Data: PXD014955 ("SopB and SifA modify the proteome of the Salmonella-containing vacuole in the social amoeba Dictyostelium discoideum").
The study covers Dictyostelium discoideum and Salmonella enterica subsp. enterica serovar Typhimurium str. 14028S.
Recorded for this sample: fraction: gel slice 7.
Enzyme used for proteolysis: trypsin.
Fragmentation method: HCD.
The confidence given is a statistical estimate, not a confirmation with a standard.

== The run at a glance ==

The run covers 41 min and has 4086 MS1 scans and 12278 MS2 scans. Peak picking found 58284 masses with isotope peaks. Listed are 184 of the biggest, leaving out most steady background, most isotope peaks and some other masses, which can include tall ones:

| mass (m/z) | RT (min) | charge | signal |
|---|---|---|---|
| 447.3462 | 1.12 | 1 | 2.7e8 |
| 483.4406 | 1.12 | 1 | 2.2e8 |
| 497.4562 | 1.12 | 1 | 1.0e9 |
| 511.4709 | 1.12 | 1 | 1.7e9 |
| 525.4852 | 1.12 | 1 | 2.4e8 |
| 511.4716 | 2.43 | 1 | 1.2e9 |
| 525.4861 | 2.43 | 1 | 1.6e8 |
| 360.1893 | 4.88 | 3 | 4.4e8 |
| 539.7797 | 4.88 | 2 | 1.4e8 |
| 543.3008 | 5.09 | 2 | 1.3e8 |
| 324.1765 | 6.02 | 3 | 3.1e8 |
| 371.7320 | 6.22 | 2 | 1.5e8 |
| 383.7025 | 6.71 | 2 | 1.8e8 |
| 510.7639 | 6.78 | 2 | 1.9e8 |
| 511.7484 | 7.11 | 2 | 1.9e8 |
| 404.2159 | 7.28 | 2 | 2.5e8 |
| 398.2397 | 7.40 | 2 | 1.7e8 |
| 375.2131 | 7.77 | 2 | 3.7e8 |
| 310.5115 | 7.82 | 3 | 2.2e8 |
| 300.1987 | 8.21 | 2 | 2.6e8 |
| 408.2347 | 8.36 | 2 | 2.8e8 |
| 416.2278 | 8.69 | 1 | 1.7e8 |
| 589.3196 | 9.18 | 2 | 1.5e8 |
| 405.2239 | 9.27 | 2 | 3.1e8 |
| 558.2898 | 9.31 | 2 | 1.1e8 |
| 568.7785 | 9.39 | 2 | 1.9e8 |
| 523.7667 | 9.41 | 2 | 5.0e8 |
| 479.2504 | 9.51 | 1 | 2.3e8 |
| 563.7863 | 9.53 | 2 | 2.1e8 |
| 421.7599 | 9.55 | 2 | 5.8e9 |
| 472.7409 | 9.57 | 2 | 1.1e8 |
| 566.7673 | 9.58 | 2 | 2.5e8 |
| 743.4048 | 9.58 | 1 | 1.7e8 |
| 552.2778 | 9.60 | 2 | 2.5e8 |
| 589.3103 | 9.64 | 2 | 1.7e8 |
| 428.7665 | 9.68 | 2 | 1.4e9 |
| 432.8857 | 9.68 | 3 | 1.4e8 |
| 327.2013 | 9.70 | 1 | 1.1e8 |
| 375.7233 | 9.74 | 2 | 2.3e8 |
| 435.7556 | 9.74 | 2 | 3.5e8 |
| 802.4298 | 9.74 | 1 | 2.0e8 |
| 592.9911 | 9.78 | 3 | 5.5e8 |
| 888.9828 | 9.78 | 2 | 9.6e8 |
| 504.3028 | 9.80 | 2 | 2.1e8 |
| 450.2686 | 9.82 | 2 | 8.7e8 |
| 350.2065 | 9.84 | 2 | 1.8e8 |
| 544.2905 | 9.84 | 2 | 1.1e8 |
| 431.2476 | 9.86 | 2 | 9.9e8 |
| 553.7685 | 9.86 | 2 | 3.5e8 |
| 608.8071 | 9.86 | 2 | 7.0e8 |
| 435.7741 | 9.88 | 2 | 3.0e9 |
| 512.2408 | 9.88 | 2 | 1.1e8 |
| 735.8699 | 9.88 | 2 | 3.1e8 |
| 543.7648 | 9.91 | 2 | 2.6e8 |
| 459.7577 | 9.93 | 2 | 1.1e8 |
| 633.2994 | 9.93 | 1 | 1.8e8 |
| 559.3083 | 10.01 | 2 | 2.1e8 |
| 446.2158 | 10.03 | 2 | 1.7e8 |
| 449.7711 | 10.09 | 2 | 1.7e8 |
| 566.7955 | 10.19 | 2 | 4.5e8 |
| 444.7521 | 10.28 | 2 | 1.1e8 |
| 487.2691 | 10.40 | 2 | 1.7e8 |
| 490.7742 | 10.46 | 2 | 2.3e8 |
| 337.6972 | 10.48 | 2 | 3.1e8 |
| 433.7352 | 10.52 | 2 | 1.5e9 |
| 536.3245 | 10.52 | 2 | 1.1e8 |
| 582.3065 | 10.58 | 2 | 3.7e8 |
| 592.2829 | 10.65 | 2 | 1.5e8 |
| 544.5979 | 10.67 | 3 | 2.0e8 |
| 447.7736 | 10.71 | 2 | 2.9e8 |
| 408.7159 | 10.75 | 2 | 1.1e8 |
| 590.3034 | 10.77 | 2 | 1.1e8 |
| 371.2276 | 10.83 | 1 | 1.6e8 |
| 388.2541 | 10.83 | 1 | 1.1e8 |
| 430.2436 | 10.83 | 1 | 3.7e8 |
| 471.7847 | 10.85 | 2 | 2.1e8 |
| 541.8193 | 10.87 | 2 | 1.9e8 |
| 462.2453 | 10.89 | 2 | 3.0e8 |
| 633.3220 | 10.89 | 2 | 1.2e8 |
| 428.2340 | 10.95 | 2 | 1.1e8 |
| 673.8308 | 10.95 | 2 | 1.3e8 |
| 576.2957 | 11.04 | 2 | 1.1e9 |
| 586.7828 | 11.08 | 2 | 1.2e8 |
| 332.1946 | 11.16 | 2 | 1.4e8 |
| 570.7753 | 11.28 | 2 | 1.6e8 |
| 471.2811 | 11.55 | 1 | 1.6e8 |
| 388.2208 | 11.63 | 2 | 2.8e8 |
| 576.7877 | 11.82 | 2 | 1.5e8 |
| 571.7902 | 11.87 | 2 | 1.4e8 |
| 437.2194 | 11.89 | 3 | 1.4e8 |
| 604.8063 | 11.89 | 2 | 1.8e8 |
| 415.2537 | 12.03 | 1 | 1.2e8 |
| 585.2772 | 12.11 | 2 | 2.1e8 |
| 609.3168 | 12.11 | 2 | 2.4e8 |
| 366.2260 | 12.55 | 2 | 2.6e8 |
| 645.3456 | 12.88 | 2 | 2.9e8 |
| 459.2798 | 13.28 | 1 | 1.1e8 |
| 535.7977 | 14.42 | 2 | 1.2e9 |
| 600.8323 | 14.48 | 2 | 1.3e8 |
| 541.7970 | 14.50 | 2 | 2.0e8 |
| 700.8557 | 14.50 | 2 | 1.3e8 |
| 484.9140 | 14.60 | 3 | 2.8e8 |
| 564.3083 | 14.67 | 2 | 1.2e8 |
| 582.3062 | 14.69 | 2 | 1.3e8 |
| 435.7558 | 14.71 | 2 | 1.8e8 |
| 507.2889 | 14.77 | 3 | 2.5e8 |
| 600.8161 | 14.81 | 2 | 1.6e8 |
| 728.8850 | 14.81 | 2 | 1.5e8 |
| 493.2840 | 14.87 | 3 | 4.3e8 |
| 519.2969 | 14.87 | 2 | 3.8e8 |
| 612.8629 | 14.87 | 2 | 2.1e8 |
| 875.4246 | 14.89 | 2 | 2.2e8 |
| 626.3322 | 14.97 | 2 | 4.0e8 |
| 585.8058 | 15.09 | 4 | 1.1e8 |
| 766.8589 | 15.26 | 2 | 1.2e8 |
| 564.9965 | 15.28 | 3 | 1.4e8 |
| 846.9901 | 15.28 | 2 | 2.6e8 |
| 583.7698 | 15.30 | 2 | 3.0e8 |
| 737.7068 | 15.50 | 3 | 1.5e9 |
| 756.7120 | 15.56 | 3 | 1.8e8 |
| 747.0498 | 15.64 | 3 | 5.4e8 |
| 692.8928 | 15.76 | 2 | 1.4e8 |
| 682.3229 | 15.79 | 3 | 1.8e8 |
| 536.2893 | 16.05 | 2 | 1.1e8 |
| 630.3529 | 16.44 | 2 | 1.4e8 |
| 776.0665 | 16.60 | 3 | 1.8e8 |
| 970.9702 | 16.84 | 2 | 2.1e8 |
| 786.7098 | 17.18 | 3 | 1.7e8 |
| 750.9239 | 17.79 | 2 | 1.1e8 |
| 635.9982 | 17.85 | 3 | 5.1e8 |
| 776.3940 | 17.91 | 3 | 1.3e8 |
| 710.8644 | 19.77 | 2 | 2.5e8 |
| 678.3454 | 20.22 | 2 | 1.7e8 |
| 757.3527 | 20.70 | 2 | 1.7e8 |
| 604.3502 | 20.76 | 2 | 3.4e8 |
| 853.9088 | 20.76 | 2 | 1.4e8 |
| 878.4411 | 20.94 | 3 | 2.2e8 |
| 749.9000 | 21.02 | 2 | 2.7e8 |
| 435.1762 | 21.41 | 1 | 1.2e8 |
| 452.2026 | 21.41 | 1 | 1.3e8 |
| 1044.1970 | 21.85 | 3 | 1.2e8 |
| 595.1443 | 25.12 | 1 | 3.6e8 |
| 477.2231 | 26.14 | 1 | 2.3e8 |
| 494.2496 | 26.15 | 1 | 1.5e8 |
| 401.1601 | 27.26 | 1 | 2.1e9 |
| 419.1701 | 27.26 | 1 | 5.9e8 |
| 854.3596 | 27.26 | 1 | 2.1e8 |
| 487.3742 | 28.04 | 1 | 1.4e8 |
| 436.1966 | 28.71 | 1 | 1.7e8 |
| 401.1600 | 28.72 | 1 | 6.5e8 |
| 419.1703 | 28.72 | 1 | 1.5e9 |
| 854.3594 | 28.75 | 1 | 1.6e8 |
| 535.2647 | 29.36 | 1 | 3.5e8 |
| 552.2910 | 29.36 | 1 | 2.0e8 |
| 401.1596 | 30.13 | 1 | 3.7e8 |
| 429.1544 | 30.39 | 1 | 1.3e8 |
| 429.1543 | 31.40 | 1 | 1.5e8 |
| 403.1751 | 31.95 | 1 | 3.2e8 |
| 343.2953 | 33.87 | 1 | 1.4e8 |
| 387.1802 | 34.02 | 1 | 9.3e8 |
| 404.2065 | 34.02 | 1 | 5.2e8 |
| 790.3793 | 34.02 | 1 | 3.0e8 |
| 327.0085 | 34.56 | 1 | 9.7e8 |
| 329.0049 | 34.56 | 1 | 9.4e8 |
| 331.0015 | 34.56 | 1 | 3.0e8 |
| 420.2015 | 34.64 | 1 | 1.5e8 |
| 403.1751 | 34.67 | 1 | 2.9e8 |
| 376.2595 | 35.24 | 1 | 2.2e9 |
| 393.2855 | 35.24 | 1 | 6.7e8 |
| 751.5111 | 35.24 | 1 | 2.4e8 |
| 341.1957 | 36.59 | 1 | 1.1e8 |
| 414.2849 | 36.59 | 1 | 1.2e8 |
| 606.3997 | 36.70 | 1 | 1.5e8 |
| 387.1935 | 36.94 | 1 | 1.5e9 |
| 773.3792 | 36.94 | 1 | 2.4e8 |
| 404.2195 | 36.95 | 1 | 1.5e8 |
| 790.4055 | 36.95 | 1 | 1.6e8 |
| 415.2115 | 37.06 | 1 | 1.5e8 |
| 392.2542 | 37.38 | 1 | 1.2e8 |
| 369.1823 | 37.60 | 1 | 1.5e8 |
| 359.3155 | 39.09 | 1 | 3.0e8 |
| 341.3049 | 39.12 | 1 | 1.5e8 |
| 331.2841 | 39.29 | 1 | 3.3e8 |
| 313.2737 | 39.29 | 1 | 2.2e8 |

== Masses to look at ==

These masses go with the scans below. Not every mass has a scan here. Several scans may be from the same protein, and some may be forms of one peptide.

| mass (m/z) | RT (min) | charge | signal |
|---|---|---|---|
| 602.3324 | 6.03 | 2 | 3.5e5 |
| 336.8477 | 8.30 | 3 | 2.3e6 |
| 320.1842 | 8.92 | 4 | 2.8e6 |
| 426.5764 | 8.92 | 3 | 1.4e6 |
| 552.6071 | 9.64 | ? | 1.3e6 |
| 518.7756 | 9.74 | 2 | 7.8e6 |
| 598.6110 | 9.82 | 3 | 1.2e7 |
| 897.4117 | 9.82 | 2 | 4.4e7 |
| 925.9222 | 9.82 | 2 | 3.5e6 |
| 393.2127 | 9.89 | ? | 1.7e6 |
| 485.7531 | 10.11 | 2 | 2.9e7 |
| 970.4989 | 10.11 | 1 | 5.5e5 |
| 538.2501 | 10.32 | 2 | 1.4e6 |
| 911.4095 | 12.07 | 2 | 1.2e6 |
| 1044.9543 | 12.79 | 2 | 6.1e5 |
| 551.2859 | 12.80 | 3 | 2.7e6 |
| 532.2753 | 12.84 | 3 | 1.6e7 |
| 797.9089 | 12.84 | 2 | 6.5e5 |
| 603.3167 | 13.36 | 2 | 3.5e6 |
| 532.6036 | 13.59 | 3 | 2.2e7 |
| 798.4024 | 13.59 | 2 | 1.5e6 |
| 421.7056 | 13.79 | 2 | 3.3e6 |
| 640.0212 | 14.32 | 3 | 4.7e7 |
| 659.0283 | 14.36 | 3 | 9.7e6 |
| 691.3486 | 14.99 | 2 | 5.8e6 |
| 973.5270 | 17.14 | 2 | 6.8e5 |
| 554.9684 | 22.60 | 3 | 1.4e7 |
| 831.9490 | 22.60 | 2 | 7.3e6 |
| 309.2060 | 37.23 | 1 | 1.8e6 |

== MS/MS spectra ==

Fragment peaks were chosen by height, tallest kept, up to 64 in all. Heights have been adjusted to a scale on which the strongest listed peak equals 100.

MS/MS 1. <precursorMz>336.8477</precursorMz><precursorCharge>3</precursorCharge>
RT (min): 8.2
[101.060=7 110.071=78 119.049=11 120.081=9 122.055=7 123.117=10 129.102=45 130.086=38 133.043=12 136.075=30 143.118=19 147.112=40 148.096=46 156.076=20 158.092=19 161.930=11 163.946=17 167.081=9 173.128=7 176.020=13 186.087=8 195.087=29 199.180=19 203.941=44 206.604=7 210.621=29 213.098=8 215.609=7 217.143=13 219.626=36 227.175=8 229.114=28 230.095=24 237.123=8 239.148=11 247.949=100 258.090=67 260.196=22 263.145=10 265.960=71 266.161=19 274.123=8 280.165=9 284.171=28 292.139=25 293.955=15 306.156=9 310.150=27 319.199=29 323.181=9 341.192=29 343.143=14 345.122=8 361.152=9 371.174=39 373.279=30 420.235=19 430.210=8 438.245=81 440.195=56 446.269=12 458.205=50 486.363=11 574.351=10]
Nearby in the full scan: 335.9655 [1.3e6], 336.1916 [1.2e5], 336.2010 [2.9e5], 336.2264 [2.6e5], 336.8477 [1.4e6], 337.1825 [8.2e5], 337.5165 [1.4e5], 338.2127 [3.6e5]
Annotated peaks: [(147.112, "y1"), (284.171, "y2"), (341.192, "y3"), (438.245, "y4"), (219.626, "y4^2"), (258.090, "b2"), (371.174, "b3"), (458.205, "b4"), (129.102, "y1-18"), (130.086, "y1-17"), (266.161, "y2-18"), (323.181, "y3-18"), (420.235, "y4-18"), (440.195, "b4-18"), (230.095, "a2"), (430.210, "a4"), (292.139, "internal-PGH"), (343.143, "internal-C(+57.02)LS-18"), (361.152, "internal-C(+57.02)LS"), (110.071, "imm(H)"), (133.043, "imm(C(cam))")]
Peptide matches: {"PC(+57.02)LSIPGHK": "confident, 99%"}
From: Isocitrate dehydrogenase [NAD] regulatory subunit A, mitochondrial (idhA, Q55BI2)

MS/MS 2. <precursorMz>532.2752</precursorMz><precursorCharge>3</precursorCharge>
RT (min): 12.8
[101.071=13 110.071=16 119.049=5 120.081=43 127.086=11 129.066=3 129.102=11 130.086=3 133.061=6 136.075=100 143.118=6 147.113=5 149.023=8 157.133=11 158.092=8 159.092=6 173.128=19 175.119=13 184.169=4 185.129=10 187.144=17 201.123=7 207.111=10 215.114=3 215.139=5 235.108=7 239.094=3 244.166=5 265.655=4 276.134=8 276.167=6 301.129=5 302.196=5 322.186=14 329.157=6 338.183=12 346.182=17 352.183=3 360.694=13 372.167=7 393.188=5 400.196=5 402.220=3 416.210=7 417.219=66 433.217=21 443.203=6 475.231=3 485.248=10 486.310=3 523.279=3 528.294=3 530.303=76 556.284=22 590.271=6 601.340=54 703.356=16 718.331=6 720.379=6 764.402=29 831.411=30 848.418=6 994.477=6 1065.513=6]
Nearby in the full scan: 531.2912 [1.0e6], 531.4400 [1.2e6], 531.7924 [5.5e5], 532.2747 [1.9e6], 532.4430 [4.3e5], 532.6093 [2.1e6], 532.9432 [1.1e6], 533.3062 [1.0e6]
Annotated peaks: [(175.119, "y1"), (346.182, "y3"), (417.219, "y4"), (530.303, "y5"), (265.655, "y5^2"), (601.340, "y6"), (764.402, "y7"), (185.129, "b2"), (322.186, "b3"), (485.248, "b4"), (556.284, "b5"), (703.356, "b6"), (352.183, "b6^2"), (831.411, "b7"), (416.210, "b7^2"), (994.477, "b8"), (1065.513, "b9"), (158.092, "y1-17"), (215.114, "y2-17"), (329.157, "y3-17"), (400.196, "y4-17"), (157.133, "a2"), (528.294, "a5"), (207.111, "internal-YA-28"), (235.108, "internal-YA"), (276.134, "internal-FQ"), (301.129, "internal-HY"), (372.167, "internal-AHY"), (443.203, "internal-AHYA"), (101.071, "imm(Q)"), (110.071, "imm(H)"), (120.081, "imm(F)"), (136.075, "imm(Y)")]
Peptide matches: {"IAHYAFQYALANGR": "confident, 99%"}
From: Isocitrate dehydrogenase [NAD] regulatory subunit A, mitochondrial (idhA, Q55BI2)

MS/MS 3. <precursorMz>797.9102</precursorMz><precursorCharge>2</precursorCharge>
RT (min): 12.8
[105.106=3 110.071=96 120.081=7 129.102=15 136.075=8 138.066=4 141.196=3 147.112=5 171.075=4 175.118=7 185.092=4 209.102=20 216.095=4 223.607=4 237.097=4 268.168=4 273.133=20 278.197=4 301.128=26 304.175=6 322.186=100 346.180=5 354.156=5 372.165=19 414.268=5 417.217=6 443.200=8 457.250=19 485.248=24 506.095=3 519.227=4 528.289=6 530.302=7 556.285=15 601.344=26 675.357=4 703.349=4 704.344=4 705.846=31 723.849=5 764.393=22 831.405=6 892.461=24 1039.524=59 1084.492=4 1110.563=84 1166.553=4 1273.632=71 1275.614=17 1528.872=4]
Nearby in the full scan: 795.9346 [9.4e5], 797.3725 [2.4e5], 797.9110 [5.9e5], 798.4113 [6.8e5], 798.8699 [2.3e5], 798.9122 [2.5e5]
Same neutral mass as scan 2, at another charge and at about the same time. The peaks in common include that scan's b6, b7, y1, y3, y4, y5, y6 and y7.
Annotated peaks: [(175.118, "y1"), (346.180, "y3"), (417.217, "y4"), (530.302, "y5"), (601.344, "y6"), (764.393, "y7"), (892.461, "y8"), (1039.524, "y9"), (1110.563, "y10"), (1273.632, "y11"), (705.846, "y12^2"), (322.186, "b3"), (485.248, "b4"), (556.285, "b5"), (703.349, "b6"), (831.405, "b7"), (304.175, "b3-18"), (457.250, "a4"), (528.289, "a5"), (675.357, "a6"), (209.102, "internal-AH"), (273.133, "internal-HY-28"), (301.128, "internal-HY"), (372.165, "internal-AHY"), (443.200, "internal-AHYA"), (110.071, "imm(H)"), (120.081, "imm(F)"), (136.075, "imm(Y)")]
Peptide matches: {"IAHYAFQYALANGR": "confident, 99%"}
From: Isocitrate dehydrogenase [NAD] regulatory subunit A, mitochondrial (idhA, Q55BI2)

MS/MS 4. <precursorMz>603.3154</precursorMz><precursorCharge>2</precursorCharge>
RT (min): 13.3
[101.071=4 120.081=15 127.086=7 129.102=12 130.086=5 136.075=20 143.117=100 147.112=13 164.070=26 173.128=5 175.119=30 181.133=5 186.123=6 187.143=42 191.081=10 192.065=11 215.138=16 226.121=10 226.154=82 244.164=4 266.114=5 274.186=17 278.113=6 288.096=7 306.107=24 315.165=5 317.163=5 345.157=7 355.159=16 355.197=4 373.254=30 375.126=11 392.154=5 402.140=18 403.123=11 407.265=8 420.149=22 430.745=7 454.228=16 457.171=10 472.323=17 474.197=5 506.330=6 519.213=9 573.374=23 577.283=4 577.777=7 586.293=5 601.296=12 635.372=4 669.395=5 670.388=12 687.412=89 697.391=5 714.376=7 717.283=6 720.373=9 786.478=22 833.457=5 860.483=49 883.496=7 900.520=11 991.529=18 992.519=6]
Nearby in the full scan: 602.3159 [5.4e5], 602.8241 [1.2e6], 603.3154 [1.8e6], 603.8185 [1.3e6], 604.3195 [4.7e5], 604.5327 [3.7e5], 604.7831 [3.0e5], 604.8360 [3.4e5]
Annotated peaks: [(175.119, "y1"), (274.186, "y2"), (373.254, "y3"), (472.323, "y4"), (573.374, "y5"), (687.412, "y6"), (786.478, "y7"), (900.520, "y8"), (192.065, "b1"), (306.107, "b2"), (420.149, "b3"), (519.213, "b4"), (669.395, "y6-18"), (670.388, "y6-17"), (883.496, "y8-17"), (288.096, "b2-18"), (402.140, "b3-18"), (403.123, "b3-17"), (717.283, "b6-17"), (164.070, "a1"), (278.113, "a2"), (392.154, "a3"), (315.165, "internal-VNT"), (136.075, "imm(Y)")]
Peptide matches: {"(+27.99)-YNNVNTVVVR": "fairly confident, 85%", "anything else": "doubtful, 15%"}
From: Isocitrate dehydrogenase [NAD] regulatory subunit A, mitochondrial (idhA, Q55BI2)

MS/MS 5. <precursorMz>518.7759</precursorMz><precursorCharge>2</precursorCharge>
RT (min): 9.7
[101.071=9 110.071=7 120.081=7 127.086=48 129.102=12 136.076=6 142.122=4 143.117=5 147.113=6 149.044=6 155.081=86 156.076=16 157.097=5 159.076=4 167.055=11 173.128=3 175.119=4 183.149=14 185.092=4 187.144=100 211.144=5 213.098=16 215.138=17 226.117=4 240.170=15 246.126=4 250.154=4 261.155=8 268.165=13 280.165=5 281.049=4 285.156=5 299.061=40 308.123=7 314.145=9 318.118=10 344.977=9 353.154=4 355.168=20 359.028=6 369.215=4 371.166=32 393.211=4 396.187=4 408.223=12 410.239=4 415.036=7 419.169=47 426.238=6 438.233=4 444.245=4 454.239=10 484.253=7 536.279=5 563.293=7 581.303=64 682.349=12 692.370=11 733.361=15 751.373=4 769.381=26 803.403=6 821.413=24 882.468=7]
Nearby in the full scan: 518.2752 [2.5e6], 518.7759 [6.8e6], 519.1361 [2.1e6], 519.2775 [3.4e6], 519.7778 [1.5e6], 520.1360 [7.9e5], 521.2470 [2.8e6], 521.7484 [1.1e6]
Annotated peaks: [(156.076, "y1"), (213.098, "y2"), (314.145, "y3"), (371.166, "y4"), (484.253, "y5"), (581.303, "y6"), (682.349, "y7"), (769.381, "y8"), (882.468, "y9"), (155.081, "b2"), (268.165, "b3"), (353.154, "y4-18"), (563.293, "y6-18"), (751.373, "y8-18"), (250.154, "b3-18"), (438.233, "b5-18"), (127.086, "a2"), (240.170, "a3"), (159.076, "internal-GT"), (183.149, "internal-PI-28"), (211.144, "internal-PI"), (369.215, "internal-TPIG"), (110.071, "imm(H)")]
Peptide matches: {"GPISTPIGTGH": "confident, 99%"}
From: Isocitrate dehydrogenase [NAD] regulatory subunit A, mitochondrial (idhA, Q55BI2)

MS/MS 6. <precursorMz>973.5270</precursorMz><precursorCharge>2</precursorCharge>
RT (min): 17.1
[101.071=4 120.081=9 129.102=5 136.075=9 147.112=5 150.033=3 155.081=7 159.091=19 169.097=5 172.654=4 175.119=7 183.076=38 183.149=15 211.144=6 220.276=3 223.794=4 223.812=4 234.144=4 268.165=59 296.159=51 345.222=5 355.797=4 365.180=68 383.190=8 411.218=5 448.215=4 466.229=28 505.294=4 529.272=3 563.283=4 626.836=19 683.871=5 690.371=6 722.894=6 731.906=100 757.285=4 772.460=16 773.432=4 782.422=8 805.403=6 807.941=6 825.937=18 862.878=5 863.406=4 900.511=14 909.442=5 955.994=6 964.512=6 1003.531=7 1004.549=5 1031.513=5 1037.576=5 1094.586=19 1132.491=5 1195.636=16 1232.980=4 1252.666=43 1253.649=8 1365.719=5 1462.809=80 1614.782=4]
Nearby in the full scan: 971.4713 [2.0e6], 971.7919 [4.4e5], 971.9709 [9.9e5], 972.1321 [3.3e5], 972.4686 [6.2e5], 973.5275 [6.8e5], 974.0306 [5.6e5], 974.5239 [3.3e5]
Annotated peaks: [(175.119, "y1"), (345.222, "y3"), (772.460, "y7"), (900.511, "y8"), (1037.576, "y9"), (1094.586, "y10"), (1195.636, "y11"), (1252.666, "y12"), (626.836, "y12^2"), (1462.809, "y14"), (731.906, "y14^2"), (782.422, "y15^2"), (825.937, "y16^2"), (183.076, "b2"), (296.159, "b3"), (383.190, "b4"), (722.894, "y14-18^2"), (773.432, "y15-18^2"), (365.180, "b4-18"), (466.229, "b5-18"), (563.283, "b6-18"), (155.081, "a2"), (268.165, "a3"), (964.512, "precursor-18^2"), (183.149, "internal-PI-28"), (211.144, "internal-PI"), (101.071, "imm(Q)")]
Peptide matches: {"(+27.99)-GPISTPIGTGHQSLNLGLR": "fairly confident, 85%", "anything else": "doubtful, 15%"}
From: Isocitrate dehydrogenase [NAD] regulatory subunit A, mitochondrial (idhA, Q55BI2)

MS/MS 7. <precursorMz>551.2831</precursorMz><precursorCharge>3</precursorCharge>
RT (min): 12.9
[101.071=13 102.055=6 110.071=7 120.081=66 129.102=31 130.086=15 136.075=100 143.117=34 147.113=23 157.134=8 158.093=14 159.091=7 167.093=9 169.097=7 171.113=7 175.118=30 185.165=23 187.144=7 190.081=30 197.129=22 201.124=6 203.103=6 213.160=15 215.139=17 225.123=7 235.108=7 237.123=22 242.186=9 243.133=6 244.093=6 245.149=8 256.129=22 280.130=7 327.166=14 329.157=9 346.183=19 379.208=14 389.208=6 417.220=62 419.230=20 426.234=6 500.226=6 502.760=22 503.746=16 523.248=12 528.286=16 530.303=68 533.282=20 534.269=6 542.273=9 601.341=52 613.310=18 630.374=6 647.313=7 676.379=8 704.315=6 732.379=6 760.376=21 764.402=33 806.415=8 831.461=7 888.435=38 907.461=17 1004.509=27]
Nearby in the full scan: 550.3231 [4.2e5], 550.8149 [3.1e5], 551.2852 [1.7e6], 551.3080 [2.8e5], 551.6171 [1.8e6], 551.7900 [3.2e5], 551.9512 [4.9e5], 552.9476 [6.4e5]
Against scan 3, this peptide measures about 57.02 Da heavier. Recurring here: scan 3's y1, y3, y4, y5, y6 and y7. Shifted by that mass: that scan's b3 to 379.208, b4 to 542.273, b5 to 613.310, b6 to 760.376, b7 to 888.435.
Annotated peaks: [(175.118, "y1"), (346.183, "y3"), (417.220, "y4"), (530.303, "y5"), (601.341, "y6"), (764.402, "y7"), (171.113, "b1"), (379.208, "b3"), (542.273, "b4"), (613.310, "b5"), (760.376, "b6"), (888.435, "b7"), (158.093, "y1-17"), (329.157, "y3-17"), (143.117, "a1"), (732.379, "a6"), (235.108, "internal-YA"), (419.230, "internal-YALA"), (101.071, "imm(Q)"), (110.071, "imm(H)"), (120.081, "imm(F)"), (136.075, "imm(Y)")]
Peptide matches: {"(+57.02)-IAHYAFQYALANGR": "leaning, 70%", "IAH(+57.02)YAFQYALANGR": "doubtful, 15%", "anything else": "doubtful, 15%"}
From: Isocitrate dehydrogenase [NAD] regulatory subunit A, mitochondrial (idhA, Q55BI2)

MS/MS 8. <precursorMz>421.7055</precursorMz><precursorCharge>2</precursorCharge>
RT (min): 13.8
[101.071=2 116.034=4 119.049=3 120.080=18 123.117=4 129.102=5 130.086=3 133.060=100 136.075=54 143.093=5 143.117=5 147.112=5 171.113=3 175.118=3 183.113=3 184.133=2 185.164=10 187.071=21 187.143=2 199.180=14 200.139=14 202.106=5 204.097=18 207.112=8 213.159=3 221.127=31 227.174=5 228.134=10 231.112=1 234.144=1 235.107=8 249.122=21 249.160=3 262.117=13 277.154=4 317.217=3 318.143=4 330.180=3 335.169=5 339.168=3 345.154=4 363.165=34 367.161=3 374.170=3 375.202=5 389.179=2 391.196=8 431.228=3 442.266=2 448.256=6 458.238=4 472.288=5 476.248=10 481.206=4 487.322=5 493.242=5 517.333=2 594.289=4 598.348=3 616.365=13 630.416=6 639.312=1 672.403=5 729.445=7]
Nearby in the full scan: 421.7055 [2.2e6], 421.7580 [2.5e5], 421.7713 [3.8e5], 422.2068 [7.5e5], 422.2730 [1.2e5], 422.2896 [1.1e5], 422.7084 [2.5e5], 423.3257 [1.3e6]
Annotated peaks: [(133.060, "y1"), (204.097, "y2"), (367.161, "y3"), (594.289, "y5"), (249.122, "b2"), (363.165, "b3"), (476.248, "b4"), (639.312, "b5"), (116.034, "y1-17"), (187.071, "y2-17"), (231.112, "b2-18"), (345.154, "b3-18"), (458.238, "b4-18"), (221.127, "a2"), (335.169, "a3"), (448.256, "a4"), (200.139, "internal-NL-28"), (207.112, "internal-YA-28"), (228.134, "internal-NL"), (235.107, "internal-YA"), (249.160, "internal-LY-28"), (262.117, "internal-FN"), (277.154, "internal-LY"), (375.202, "internal-FNL"), (391.196, "internal-NLY"), (120.080, "imm(F)"), (136.075, "imm(Y)")]
Peptide matches: {"TFNLYAN": "fairly confident, 95%"}
From: Isocitrate dehydrogenase [NAD] regulatory subunit A, mitochondrial (idhA, Q55BI2)

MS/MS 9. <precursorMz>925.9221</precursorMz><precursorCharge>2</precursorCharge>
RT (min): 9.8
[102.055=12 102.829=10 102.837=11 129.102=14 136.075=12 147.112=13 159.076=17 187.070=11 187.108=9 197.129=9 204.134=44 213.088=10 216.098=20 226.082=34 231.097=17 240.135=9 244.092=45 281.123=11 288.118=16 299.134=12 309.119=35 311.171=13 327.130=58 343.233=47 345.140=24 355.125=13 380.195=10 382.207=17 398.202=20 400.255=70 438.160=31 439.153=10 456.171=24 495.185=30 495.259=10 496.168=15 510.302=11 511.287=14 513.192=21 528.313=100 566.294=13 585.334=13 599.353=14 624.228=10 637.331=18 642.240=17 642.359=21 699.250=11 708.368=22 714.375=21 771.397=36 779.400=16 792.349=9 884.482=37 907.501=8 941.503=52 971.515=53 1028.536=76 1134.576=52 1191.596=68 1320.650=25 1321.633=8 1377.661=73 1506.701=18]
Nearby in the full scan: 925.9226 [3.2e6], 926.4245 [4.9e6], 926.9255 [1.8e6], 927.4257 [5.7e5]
Annotated peaks: [(204.134, "y1"), (400.255, "y3"), (528.313, "y4"), (642.359, "y5"), (771.397, "y6"), (884.482, "y7"), (941.503, "y8"), (1028.536, "y9"), (1191.596, "y10"), (1320.650, "y11"), (1377.661, "y12"), (1506.701, "y13"), (244.092, "b2"), (345.140, "b3"), (187.108, "y1-17"), (510.302, "y4-18"), (511.287, "y4-17"), (226.082, "b2-18"), (327.130, "b3-18"), (456.171, "b4-18"), (513.192, "b5-18"), (642.240, "b6-18"), (102.055, "a1"), (216.098, "a2"), (159.076, "internal-EG-28"), (187.070, "internal-EG"), (197.129, "internal-PV"), (213.088, "internal-TE-18"), (231.097, "internal-TE"), (288.118, "internal-TEG"), (136.075, "imm(Y)")]
Peptide matches: {"ENTEGEYSGIENQPVK(+57.02)": "doubtful, 30%", "anything else": "leaning, 70%"}
From: Isocitrate dehydrogenase [NAD] regulatory subunit A, mitochondrial (idhA, Q55BI2), if the peptide is right

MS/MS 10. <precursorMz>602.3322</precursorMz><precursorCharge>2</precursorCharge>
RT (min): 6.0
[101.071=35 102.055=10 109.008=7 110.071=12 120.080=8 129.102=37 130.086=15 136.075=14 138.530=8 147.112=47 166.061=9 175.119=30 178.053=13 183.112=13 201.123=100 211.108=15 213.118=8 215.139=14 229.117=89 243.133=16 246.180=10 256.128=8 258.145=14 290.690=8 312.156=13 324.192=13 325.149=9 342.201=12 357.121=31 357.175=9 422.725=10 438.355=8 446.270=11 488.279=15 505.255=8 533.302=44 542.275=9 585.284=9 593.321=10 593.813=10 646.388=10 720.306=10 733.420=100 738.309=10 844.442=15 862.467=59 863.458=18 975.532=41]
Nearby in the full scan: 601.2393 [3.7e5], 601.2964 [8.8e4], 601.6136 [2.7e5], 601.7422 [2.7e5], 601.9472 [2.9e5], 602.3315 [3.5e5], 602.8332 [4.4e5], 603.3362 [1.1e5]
Annotated peaks: [(147.112, "y1"), (446.270, "y3"), (533.302, "y4"), (646.388, "y5"), (733.420, "y6"), (862.467, "y7"), (975.532, "y8"), (488.279, "y8^2"), (229.117, "b2"), (342.201, "b3"), (129.102, "y1-18"), (130.086, "y1-17"), (844.442, "y7-18"), (422.725, "y7-18^2"), (211.108, "b2-18"), (324.192, "b3-18"), (102.055, "a1"), (201.123, "a2"), (593.321, "precursor-18^2"), (593.813, "precursor-17^2"), (215.139, "internal-IE-28"), (243.133, "internal-IE")]
Peptide matches: {"EVIESISK(+57.02)NK": "leaning, 75%", "anything else": "doubtful, 25%"}
From: Isocitrate dehydrogenase [NAD] regulatory subunit A, mitochondrial (idhA, Q55BI2), if the peptide is right

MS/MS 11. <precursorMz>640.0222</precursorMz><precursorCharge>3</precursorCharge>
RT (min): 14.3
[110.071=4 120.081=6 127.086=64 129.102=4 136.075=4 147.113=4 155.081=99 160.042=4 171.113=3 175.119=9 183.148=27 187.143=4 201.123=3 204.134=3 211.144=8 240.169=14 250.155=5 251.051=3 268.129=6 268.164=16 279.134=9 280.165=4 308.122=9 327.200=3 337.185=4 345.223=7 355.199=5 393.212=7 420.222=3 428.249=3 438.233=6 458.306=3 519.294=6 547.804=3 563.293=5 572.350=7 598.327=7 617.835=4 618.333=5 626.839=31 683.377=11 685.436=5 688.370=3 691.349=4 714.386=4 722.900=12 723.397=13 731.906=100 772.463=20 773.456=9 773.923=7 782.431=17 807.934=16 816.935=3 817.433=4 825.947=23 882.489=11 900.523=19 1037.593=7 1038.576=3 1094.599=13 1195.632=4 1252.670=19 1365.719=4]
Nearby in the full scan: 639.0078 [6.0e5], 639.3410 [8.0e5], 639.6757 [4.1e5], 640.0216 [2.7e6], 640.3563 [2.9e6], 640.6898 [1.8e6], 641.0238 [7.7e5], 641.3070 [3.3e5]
Relative to scan 6, this peptide measures about 27.99 Da lighter. Recurring here: that scan's y7, y8, y10, y12, y12^2, y14^2, y15^2 and y16^2. Moved by the same mass: scan 6's b2 to 155.081, b3 to 268.164, b4 to 355.199.
Annotated peaks: [(175.119, "y1"), (345.223, "y3"), (458.306, "y4"), (572.350, "y5"), (685.436, "y6"), (772.463, "y7"), (900.523, "y8"), (519.294, "y9^2"), (1094.599, "y10"), (547.804, "y10^2"), (598.327, "y11^2"), (1252.670, "y12"), (626.839, "y12^2"), (683.377, "y13^2"), (731.906, "y14^2"), (782.431, "y15^2"), (825.947, "y16^2"), (882.489, "y17^2"), (155.081, "b2"), (268.164, "b3"), (355.199, "b4"), (723.397, "b8"), (617.835, "y12-18^2"), (722.900, "y14-18^2"), (773.923, "y15-17^2"), (816.935, "y16-18^2"), (817.433, "y16-17^2"), (250.155, "b3-18"), (337.185, "b4-18"), (438.233, "b5-18"), (127.086, "a2"), (240.169, "a3"), (327.200, "a4"), (171.113, "internal-IG"), (183.148, "internal-PI-28"), (201.123, "internal-IS"), (211.144, "internal-PI"), (428.249, "internal-SLNL"), (563.293, "internal-PIGTGH"), (110.071, "imm(H)"), (618.333, "y12-18^2+i")]
Peptide matches: {"GPISTPIGTGHQSLNLGLR": "confident, 99%"}
From: Isocitrate dehydrogenase [NAD] regulatory subunit A, mitochondrial (idhA, Q55BI2)

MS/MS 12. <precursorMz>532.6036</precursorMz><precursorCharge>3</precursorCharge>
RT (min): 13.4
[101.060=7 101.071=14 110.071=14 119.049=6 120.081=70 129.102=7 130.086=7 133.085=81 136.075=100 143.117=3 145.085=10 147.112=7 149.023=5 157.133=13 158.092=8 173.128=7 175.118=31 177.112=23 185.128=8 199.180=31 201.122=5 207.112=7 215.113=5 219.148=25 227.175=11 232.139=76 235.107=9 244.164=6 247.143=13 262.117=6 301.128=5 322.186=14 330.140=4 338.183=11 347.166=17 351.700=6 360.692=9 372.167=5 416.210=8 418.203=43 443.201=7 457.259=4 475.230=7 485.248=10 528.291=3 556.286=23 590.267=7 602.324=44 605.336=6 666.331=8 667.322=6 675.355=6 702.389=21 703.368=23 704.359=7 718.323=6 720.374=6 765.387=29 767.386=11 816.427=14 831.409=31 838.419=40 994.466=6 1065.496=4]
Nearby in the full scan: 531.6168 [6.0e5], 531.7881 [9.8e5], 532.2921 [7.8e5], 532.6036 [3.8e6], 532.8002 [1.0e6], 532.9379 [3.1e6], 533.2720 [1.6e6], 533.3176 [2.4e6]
Compared with scan 3, the neutral mass is about 0.98 Da heavier. The peaks in common include scan 3's b3, b4, b5, b7 and y1. Moved by the same mass: scan 3's y3 to 347.166, y4 to 418.203, y6 to 602.324, y7 to 765.387.
Annotated peaks: [(175.118, "y1"), (232.139, "y2"), (347.166, "y3"), (418.203, "y4"), (602.324, "y6"), (765.387, "y7"), (185.128, "b2"), (322.186, "b3"), (485.248, "b4"), (556.286, "b5"), (831.409, "b7"), (416.210, "b7^2"), (994.466, "b8"), (158.092, "y1-17"), (215.113, "y2-17"), (330.140, "y3-17"), (157.133, "a2"), (528.291, "a5"), (207.112, "internal-YA-28"), (235.107, "internal-YA"), (301.128, "internal-HY"), (372.167, "internal-AHY"), (443.201, "internal-AHYA"), (101.071, "imm(Q)"), (110.071, "imm(H)"), (120.081, "imm(F)"), (136.075, "imm(Y)")]
Peptide matches: {"IAHYAFQYALAN(+0.98)GR": "confident, 99%"}
From: Isocitrate dehydrogenase [NAD] regulatory subunit A, mitochondrial (idhA, Q55BI2)

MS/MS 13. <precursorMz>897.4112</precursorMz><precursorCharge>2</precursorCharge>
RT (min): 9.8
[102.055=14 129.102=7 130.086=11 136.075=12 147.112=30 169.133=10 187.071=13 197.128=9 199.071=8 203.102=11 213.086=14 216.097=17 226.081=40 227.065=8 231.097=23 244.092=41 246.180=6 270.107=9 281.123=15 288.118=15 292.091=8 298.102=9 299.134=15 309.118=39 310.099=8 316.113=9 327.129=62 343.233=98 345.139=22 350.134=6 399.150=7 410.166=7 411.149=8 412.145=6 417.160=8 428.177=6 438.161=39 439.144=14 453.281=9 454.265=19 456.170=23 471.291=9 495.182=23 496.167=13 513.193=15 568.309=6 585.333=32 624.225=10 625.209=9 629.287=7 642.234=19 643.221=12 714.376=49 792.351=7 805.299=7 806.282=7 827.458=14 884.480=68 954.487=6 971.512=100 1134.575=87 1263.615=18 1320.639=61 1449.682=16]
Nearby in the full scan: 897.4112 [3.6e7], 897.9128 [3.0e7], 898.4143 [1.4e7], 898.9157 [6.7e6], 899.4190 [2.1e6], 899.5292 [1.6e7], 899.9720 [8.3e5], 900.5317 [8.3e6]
Annotated peaks: [(147.112, "y1"), (246.180, "y2"), (343.233, "y3"), (471.291, "y4"), (585.333, "y5"), (714.376, "y6"), (827.458, "y7"), (884.480, "y8"), (971.512, "y9"), (1134.575, "y10"), (1263.615, "y11"), (1320.639, "y12"), (1449.682, "y13"), (244.092, "b2"), (345.139, "b3"), (129.102, "y1-18"), (130.086, "y1-17"), (453.281, "y4-18"), (454.265, "y4-17"), (568.309, "y5-17"), (954.487, "y9-17"), (226.081, "b2-18"), (227.065, "b2-17"), (327.129, "b3-18"), (456.170, "b4-18"), (513.193, "b5-18"), (642.234, "b6-18"), (643.221, "b6-17"), (805.299, "b7-18"), (806.282, "b7-17"), (102.055, "a1"), (216.097, "a2"), (169.133, "internal-PV-28"), (187.071, "internal-EG"), (197.128, "internal-PV"), (203.102, "internal-TE-28"), (213.086, "internal-TE-18"), (231.097, "internal-TE"), (270.107, "internal-TEG-18"), (288.118, "internal-TEG"), (298.102, "internal-EGE-18"), (316.113, "internal-EGE"), (350.134, "internal-GEY"), (417.160, "internal-TEGE"), (136.075, "imm(Y)")]
Peptide matches: {"ENTEGEYSGIENQPVK": "confident, 99%"}
From: Isocitrate dehydrogenase [NAD] regulatory subunit A, mitochondrial (idhA, Q55BI2)

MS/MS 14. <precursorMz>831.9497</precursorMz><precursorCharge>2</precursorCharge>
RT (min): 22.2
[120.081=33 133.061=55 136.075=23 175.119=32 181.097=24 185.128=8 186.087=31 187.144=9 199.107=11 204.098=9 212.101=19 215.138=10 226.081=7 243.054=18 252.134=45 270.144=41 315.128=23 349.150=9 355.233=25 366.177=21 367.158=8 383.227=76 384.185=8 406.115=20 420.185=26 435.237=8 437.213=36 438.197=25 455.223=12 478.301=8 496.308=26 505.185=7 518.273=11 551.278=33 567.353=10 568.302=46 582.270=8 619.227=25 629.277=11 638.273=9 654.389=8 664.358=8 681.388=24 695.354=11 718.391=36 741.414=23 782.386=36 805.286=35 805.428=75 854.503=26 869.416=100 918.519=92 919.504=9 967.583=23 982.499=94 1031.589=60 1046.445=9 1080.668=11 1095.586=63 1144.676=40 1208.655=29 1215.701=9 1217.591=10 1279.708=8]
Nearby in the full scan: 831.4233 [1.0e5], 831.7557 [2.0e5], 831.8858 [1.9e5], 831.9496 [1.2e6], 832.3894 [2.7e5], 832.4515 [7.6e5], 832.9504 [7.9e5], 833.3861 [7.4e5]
Annotated peaks: [(175.119, "y1"), (435.237, "y3"), (582.270, "y4"), (695.354, "y5"), (782.386, "y6"), (869.416, "y7"), (982.499, "y8"), (1095.586, "y9"), (1208.655, "y10"), (1279.708, "y11"), (186.087, "b2"), (384.185, "b4"), (455.223, "b5"), (568.302, "b6"), (681.388, "b7"), (518.273, "y4-64"), (718.391, "y6-64"), (1031.589, "y9-64"), (1144.676, "y10-64"), (1215.701, "y11-64"), (366.177, "b4-18"), (367.158, "b4-17"), (437.213, "b5-18"), (438.197, "b5-17"), (551.278, "b6-17"), (664.358, "b7-17"), (252.134, "internal-PTA-18"), (270.144, "internal-PTA"), (383.227, "internal-PTAL"), (496.308, "internal-PTALI")]
Peptide matches: {"ANPTALILSSIM(+15.99)M(+15.99)LR": "confident, 99%"}
From: Isocitrate dehydrogenase [NAD] regulatory subunit A, mitochondrial (idhA, Q55BI2)

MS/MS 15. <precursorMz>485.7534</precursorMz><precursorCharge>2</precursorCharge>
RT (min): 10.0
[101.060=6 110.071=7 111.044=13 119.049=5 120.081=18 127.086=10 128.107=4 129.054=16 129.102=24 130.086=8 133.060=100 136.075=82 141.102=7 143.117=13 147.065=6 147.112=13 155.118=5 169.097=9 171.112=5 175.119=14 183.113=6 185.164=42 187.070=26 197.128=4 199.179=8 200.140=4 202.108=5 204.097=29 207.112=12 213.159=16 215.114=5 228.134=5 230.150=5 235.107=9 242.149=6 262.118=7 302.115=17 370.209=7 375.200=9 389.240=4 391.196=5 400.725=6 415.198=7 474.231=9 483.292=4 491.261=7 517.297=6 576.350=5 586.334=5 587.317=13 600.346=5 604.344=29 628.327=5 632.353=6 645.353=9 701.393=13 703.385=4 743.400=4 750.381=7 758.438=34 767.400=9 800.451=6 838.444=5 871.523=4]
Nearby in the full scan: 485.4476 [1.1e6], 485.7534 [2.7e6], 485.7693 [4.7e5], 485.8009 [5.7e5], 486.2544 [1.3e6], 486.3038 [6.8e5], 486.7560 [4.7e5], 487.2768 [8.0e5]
Against scan 8, this peptide measures about 128.10 Da heavier. Recurring here: that scan's y1 and y2. Shifted by that mass: scan 8's b3 to 491.261 (b4 here), b4 to 604.344 (b5 here), b5 to 767.400 (b6 here).
Annotated peaks: [(133.060, "y1"), (204.097, "y2"), (230.150, "b2"), (491.261, "b4"), (604.344, "b5"), (767.400, "b6"), (838.444, "b7"), (187.070, "y2-17"), (474.231, "b4-17"), (586.334, "b5-18"), (587.317, "b5-17"), (750.381, "b6-17"), (375.200, "b6-18^2"), (576.350, "a5"), (200.140, "internal-NL-28"), (207.112, "internal-YA-28"), (228.134, "internal-NL"), (235.107, "internal-YA"), (262.118, "internal-FN"), (391.196, "internal-NLY"), (120.081, "imm(F)"), (136.075, "imm(Y)")]
Peptide matches: {"KTFNLYAN": "confident, 98%"}
From: Isocitrate dehydrogenase [NAD] regulatory subunit A, mitochondrial (idhA, Q55BI2)

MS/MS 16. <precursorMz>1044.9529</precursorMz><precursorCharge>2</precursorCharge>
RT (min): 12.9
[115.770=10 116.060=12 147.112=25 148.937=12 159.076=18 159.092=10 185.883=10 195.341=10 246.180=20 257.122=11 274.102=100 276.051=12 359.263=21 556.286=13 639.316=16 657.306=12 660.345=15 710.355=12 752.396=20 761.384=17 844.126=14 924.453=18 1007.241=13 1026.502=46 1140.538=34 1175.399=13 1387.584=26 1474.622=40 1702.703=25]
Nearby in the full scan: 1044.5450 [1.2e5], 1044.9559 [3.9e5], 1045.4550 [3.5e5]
Annotated peaks: [(147.112, "y1"), (246.180, "y2"), (359.263, "y3"), (660.345, "y5"), (761.384, "y6"), (924.453, "y7"), (1140.538, "y9"), (1387.584, "y11"), (1474.622, "y12"), (1702.703, "y15"), (159.076, "b2"), (274.102, "b3")]
Peptide matches: {"TGDLGGNSSC(+57.02)SEYTD(+57.02)ELVK": "tentative, 40%", "TGDLGGNSSC(+57.02)SEYTDE(+57.02)LVK": "doubtful, 35%", "anything else": "doubtful, 25%"}
From: Isocitrate dehydrogenase [NAD] regulatory subunit A, mitochondrial (idhA, Q55BI2), if the peptide is right

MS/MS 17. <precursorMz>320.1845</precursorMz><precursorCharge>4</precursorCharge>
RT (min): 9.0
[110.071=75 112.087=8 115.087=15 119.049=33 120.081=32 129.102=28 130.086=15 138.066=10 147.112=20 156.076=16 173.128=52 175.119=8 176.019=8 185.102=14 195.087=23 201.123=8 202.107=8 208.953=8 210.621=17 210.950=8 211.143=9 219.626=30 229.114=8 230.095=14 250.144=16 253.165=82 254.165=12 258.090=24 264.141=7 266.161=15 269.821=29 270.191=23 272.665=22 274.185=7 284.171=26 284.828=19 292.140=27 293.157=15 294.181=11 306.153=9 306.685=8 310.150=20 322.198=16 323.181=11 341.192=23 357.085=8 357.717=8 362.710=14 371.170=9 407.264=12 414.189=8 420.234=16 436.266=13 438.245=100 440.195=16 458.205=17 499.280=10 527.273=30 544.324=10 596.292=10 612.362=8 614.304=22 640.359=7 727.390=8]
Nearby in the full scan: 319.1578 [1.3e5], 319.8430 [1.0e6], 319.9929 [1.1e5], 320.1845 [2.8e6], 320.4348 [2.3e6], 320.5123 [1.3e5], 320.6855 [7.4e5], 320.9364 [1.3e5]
Against scan 1, this peptide measures about 269.19 Da heavier. Recurring here: that scan's y1, y2, y3, y4 and y4^2. Moved by the same mass: that scan's b2 to 527.273 (b4 here), b3 to 640.359 (b5 here), b4 to 727.390 (b6 here).
Annotated peaks: [(147.112, "y1"), (284.171, "y2"), (341.192, "y3"), (438.245, "y4"), (219.626, "y4^2"), (270.191, "b2"), (527.273, "b4"), (264.141, "b4^2"), (640.359, "b5"), (727.390, "b6"), (129.102, "y1-18"), (130.086, "y1-17"), (266.161, "y2-18"), (323.181, "y3-18"), (420.234, "y4-18"), (253.165, "b2-17"), (175.119, "b3-18^2"), (499.280, "a4"), (612.362, "a5"), (292.140, "internal-PGH"), (371.170, "internal-PC(+57.02)L"), (414.189, "internal-RPC(+57.02)"), (458.205, "internal-PC(+57.02)LS"), (110.071, "imm(H)"), (112.087, "imm(R-17)")]
Peptide matches: {"IRPC(+57.02)LSIPGHK": "confident, 99%"}
From: Isocitrate dehydrogenase [NAD] regulatory subunit A, mitochondrial (idhA, Q55BI2)

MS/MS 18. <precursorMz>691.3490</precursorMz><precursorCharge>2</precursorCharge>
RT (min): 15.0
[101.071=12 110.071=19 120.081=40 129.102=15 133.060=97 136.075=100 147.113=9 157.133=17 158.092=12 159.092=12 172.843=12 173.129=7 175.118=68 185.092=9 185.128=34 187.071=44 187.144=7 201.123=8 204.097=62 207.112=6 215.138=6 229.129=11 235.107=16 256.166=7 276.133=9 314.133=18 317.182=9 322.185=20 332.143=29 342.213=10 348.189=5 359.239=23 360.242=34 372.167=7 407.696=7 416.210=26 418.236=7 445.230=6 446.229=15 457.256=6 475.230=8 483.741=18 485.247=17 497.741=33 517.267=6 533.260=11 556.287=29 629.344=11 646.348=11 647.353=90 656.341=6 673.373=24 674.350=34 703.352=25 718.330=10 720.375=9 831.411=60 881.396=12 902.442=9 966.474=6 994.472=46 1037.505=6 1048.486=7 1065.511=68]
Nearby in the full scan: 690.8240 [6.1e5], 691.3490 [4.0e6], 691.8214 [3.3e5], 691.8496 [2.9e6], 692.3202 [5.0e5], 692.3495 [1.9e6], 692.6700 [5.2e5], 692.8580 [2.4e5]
Against scan 2, the neutral mass is about 213.12 Da lighter. Shared peaks include scan 2's b3, b4, b5, b6, b7, b7^2, b8 and b9. Shifted by that mass: that scan's y3 to 133.060 (y1 here), y4 to 204.097 (y2 here), y5 to 317.182 (y3 here).
Annotated peaks: [(133.060, "y1"), (204.097, "y2"), (317.182, "y3"), (185.128, "b2"), (322.185, "b3"), (485.247, "b4"), (556.287, "b5"), (703.352, "b6"), (831.411, "b7"), (416.210, "b7^2"), (994.472, "b8"), (497.741, "b8^2"), (1065.511, "b9"), (533.260, "b9^2"), (187.071, "y2-17"), (407.696, "b7-17^2"), (1048.486, "b9-17"), (157.133, "a2"), (457.256, "a4"), (966.474, "a8"), (207.112, "internal-YA-28"), (235.107, "internal-YA"), (256.166, "internal-ALA"), (276.133, "internal-FQ"), (348.189, "internal-YAL"), (372.167, "internal-AHY"), (101.071, "imm(Q)"), (110.071, "imm(H)"), (120.081, "imm(F)"), (136.075, "imm(Y)")]
Peptide matches: {"IAHYAFQYALAN": "confident, 99%"}
From: Isocitrate dehydrogenase [NAD] regulatory subunit A, mitochondrial (idhA, Q55BI2)

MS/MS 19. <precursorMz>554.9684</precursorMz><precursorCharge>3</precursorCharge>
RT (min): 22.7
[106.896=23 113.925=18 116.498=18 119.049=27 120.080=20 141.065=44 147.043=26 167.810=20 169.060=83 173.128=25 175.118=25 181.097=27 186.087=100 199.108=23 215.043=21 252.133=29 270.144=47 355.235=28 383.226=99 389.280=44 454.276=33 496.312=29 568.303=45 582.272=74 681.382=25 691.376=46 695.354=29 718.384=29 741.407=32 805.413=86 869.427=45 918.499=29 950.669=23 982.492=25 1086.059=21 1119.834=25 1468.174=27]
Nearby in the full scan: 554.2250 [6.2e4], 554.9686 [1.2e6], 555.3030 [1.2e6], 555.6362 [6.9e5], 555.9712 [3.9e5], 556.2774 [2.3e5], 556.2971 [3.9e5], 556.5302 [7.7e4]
Same neutral mass as scan 14, in a different charge state. The peaks in common include scan 14's b2, b6, b7, y1, y4, y5, y7 and y8.
Annotated peaks: [(175.118, "y1"), (582.272, "y4"), (695.354, "y5"), (869.427, "y7"), (982.492, "y8"), (186.087, "b2"), (568.303, "b6"), (681.382, "b7"), (718.384, "y6-64"), (805.413, "y7-64"), (918.499, "y8-64"), (169.060, "b2-17"), (252.133, "internal-PTA-18"), (270.144, "internal-PTA"), (383.226, "internal-PTAL"), (496.312, "internal-PTALI")]
Peptide matches: {"ANPTALILSSIM(+15.99)M(+15.99)LR": "confident, 99%"}
From: Isocitrate dehydrogenase [NAD] regulatory subunit A, mitochondrial (idhA, Q55BI2)

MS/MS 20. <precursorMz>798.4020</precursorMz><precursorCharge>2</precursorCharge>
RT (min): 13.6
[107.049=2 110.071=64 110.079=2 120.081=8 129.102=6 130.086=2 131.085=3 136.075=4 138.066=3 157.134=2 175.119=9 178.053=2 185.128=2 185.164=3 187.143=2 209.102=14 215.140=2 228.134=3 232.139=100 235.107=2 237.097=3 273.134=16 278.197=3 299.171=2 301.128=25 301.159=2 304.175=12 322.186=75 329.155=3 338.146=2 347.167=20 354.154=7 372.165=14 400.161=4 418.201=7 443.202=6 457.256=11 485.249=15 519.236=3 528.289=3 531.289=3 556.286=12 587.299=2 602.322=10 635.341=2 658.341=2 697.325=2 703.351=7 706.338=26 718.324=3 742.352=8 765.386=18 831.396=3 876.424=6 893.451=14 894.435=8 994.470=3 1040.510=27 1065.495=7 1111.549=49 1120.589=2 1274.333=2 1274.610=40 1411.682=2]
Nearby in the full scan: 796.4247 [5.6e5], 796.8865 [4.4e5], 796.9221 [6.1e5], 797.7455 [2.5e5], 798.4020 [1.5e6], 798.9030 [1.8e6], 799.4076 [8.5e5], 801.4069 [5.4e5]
Same neutral mass as scan 12, in a different charge state and at about the same time. Recurring here: that scan's b5, b8, y1, y2, y3, y4, y6 and y7.
Annotated peaks: [(175.119, "y1"), (232.139, "y2"), (347.167, "y3"), (418.201, "y4"), (531.289, "y5"), (602.322, "y6"), (765.386, "y7"), (893.451, "y8"), (1040.510, "y9"), (1111.549, "y10"), (1274.610, "y11"), (1411.682, "y12"), (706.338, "y12^2"), (185.128, "b2"), (322.186, "b3"), (485.249, "b4"), (556.286, "b5"), (703.351, "b6"), (994.470, "b8"), (329.155, "y3-18"), (876.424, "y8-17"), (304.175, "b3-18"), (157.134, "a2"), (457.256, "a4"), (528.289, "a5"), (209.102, "internal-AH"), (235.107, "internal-YA"), (273.134, "internal-HY-28"), (301.128, "internal-HY"), (372.165, "internal-AHY"), (443.202, "internal-AHYA"), (519.236, "internal-HYAF"), (110.071, "imm(H)"), (120.081, "imm(F)"), (136.075, "imm(Y)")]
Peptide matches: {"IAHYAFQYALAN(+0.98)GR": "confident, 99%"}
From: Isocitrate dehydrogenase [NAD] regulatory subunit A, mitochondrial (idhA, Q55BI2)

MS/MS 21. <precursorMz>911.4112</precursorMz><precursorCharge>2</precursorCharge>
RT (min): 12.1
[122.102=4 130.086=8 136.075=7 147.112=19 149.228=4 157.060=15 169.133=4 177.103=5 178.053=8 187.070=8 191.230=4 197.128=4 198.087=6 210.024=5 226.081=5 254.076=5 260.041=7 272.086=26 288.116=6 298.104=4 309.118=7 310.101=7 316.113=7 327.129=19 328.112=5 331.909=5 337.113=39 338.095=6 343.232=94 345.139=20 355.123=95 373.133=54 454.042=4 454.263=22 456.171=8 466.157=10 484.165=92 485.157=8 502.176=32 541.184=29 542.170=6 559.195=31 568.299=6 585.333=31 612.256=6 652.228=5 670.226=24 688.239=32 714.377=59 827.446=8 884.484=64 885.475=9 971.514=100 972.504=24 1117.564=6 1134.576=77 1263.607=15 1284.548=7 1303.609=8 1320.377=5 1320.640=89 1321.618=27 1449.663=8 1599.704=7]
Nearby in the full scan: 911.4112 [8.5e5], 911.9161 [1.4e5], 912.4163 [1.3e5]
Against scan 13, this peptide measures about 28.00 Da heavier. The peaks in common include that scan's y5, y6, y8, y9, y10, y11, y12 and y13. Moved by the same mass: that scan's b2 to 272.086, b3 to 373.133.
Annotated peaks: [(147.112, "y1"), (343.232, "y3"), (585.333, "y5"), (714.377, "y6"), (884.484, "y8"), (971.514, "y9"), (1134.576, "y10"), (1263.607, "y11"), (1320.640, "y12"), (1449.663, "y13"), (272.086, "b2"), (373.133, "b3"), (502.176, "b4"), (559.195, "b5"), (688.239, "b6"), (130.086, "y1-17"), (454.263, "y4-17"), (568.299, "y5-17"), (1303.609, "y12-17"), (254.076, "b2-18"), (355.123, "b3-18"), (484.165, "b4-18"), (541.184, "b5-18"), (542.170, "b5-17"), (670.226, "b6-18"), (345.139, "a3"), (169.133, "internal-PV-28"), (187.070, "internal-EG"), (197.128, "internal-PV"), (288.116, "internal-TEG"), (298.104, "internal-EGE-18"), (316.113, "internal-EGE"), (136.075, "imm(Y)")]
Peptide matches: {"(+27.99)-ENTEGEYSGIENQPVK": "fairly confident, 90%"}
From: Isocitrate dehydrogenase [NAD] regulatory subunit A, mitochondrial (idhA, Q55BI2)

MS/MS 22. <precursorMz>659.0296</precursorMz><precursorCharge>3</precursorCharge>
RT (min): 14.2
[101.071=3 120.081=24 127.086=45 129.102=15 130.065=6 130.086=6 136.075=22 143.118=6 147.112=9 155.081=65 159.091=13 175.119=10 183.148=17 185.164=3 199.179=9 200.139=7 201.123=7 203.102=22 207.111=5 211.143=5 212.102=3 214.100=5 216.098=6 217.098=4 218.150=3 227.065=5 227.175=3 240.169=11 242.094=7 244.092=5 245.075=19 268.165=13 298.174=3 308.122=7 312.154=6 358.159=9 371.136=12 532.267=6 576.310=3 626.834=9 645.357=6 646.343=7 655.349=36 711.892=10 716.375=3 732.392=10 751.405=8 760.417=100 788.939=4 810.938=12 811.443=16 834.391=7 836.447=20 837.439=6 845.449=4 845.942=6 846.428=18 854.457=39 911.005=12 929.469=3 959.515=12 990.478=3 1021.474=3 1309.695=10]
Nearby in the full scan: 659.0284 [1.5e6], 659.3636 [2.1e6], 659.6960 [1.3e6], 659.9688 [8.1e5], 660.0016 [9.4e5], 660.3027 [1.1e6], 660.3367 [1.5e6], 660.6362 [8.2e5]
Relative to scan 11, this peptide measures about 57.02 Da heavier. The peaks in common include scan 11's b2, b3 and y1. Moved by the same mass, divided by the ion's charge: that scan's y10^2 to 576.310, y11^2 to 626.834, y12 to 1309.695, y12^2 to 655.349, y13^2 to 711.892.
Annotated peaks: [(175.119, "y1"), (576.310, "y10^2"), (626.834, "y11^2"), (1309.695, "y12"), (655.349, "y12^2"), (711.892, "y13^2"), (760.417, "y14^2"), (810.938, "y15^2"), (854.457, "y16^2"), (911.005, "y17^2"), (959.515, "y18^2"), (155.081, "b2"), (268.165, "b3"), (646.343, "y12-18^2"), (751.405, "y14-18^2"), (845.449, "y16-18^2"), (845.942, "y16-17^2"), (127.086, "a2"), (240.169, "a3"), (183.148, "internal-PI-28"), (201.123, "internal-IS"), (211.143, "internal-PI"), (216.098, "internal-QS"), (298.174, "internal-PIS"), (101.071, "imm(Q)"), (811.443, "y15^2+i")]
Peptide matches: {"GPISTPIGTGH(+57.02)QSLNLGLR": "tentative, 60%", "anything else": "tentative, 40%"}
From: Isocitrate dehydrogenase [NAD] regulatory subunit A, mitochondrial (idhA, Q55BI2), if the peptide is right

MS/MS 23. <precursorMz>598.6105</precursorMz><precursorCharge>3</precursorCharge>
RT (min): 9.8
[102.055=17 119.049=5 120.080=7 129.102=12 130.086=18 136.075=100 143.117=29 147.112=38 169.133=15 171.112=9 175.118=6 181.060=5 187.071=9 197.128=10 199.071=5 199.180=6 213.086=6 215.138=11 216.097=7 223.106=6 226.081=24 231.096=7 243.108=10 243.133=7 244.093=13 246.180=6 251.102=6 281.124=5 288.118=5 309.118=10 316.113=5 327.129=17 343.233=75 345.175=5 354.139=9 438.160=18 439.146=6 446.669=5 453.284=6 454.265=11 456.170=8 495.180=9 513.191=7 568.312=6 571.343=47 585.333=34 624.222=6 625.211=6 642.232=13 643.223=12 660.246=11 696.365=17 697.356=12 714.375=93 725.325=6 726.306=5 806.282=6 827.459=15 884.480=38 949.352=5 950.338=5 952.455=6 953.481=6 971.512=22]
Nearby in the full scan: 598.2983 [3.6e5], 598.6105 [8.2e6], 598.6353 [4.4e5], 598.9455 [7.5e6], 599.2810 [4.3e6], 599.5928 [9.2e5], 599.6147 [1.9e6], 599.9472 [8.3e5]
Same neutral mass as scan 13, at another charge and at about the same time. Recurring here: scan 13's y1, y2, y3, y5, y6, y7, y8 and y9.
Annotated peaks: [(147.112, "y1"), (246.180, "y2"), (343.233, "y3"), (585.333, "y5"), (714.375, "y6"), (827.459, "y7"), (884.480, "y8"), (971.512, "y9"), (244.093, "b2"), (660.246, "b6"), (129.102, "y1-18"), (130.086, "y1-17"), (454.265, "y4-17"), (568.312, "y5-17"), (696.365, "y6-18"), (697.356, "y6-17"), (226.081, "b2-18"), (327.129, "b3-18"), (456.170, "b4-18"), (513.191, "b5-18"), (642.232, "b6-18"), (643.223, "b6-17"), (806.282, "b7-17"), (949.352, "b9-18"), (950.338, "b9-17"), (102.055, "a1"), (216.097, "a2"), (143.117, "internal-GI-28"), (169.133, "internal-PV-28"), (171.112, "internal-GI"), (187.071, "internal-EG"), (197.128, "internal-PV"), (213.086, "internal-TE-18"), (215.138, "internal-IE-28"), (223.106, "internal-YS-28"), (231.096, "internal-TE"), (243.108, "internal-NQ"), (243.133, "internal-IE"), (251.102, "internal-YS"), (288.118, "internal-TEG"), (316.113, "internal-EGE"), (136.075, "imm(Y)")]
Peptide matches: {"ENTEGEYSGIENQPVK": "confident, 99%"}
From: Isocitrate dehydrogenase [NAD] regulatory subunit A, mitochondrial (idhA, Q55BI2)

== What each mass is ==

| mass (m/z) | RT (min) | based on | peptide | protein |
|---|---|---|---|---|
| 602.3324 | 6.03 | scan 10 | EVIESISK(+57.02)NK (uncertain) | idhA, if the peptide is right |
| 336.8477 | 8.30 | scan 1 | PC(+57.02)LSIPGHK | idhA |
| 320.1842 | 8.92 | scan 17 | IRPC(+57.02)LSIPGHK | idhA |
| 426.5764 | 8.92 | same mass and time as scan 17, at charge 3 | IRPC(+57.02)LSIPGHK | idhA |
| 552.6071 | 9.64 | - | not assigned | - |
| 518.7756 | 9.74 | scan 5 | GPISTPIGTGH | idhA |
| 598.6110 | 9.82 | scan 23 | ENTEGEYSGIENQPVK | idhA |
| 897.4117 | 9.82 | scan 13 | ENTEGEYSGIENQPVK | idhA |
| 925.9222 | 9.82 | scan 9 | ENTEGEYSGIENQPVK(+57.02) (only a guess) | idhA, if the peptide is right |
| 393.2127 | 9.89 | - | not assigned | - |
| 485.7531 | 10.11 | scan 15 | KTFNLYAN | idhA |
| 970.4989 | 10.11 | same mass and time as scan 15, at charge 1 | KTFNLYAN | idhA |
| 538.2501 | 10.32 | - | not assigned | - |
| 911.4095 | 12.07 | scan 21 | (+27.99)-ENTEGEYSGIENQPVK | idhA |
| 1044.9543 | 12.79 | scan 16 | TGDLGGNSSC(+57.02)SEYTD(+57.02)ELVK (only a guess) | idhA, if the peptide is right |
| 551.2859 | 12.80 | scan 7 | (+57.02)-IAHYAFQYALANGR (site uncertain) | idhA |
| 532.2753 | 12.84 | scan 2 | IAHYAFQYALANGR | idhA |
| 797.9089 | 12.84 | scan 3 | IAHYAFQYALANGR | idhA |
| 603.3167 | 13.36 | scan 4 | (+27.99)-YNNVNTVVVR | idhA |
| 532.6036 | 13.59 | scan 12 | IAHYAFQYALAN(+0.98)GR | idhA |
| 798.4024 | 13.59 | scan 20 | IAHYAFQYALAN(+0.98)GR | idhA |
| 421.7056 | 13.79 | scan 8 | TFNLYAN | idhA |
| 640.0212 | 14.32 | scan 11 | GPISTPIGTGHQSLNLGLR | idhA |
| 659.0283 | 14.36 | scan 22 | GPISTPIGTGH(+57.02)QSLNLGLR (uncertain) | idhA, if the peptide is right |
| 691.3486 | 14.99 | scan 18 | IAHYAFQYALAN | idhA |
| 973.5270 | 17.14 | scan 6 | (+27.99)-GPISTPIGTGHQSLNLGLR | idhA |
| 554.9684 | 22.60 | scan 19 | ANPTALILSSIM(+15.99)M(+15.99)LR | idhA |
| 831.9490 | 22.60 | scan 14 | ANPTALILSSIM(+15.99)M(+15.99)LR | idhA |
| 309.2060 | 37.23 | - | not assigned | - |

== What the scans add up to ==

- Scans 1, 2, 3, 4, 5, 6, 7, 8, 11, 12, 13, 14, 15, 17, 18, 19, 20, 21 and 23: 11 peptides of Isocitrate dehydrogenase [NAD] regulatory subunit A, mitochondrial (idhA, Q55BI2). These scans cover residues 83-120, 123-148, 165-178 and 288-302 of its 354 residues. Scans 9, 10, 16 and 22 may belong here too.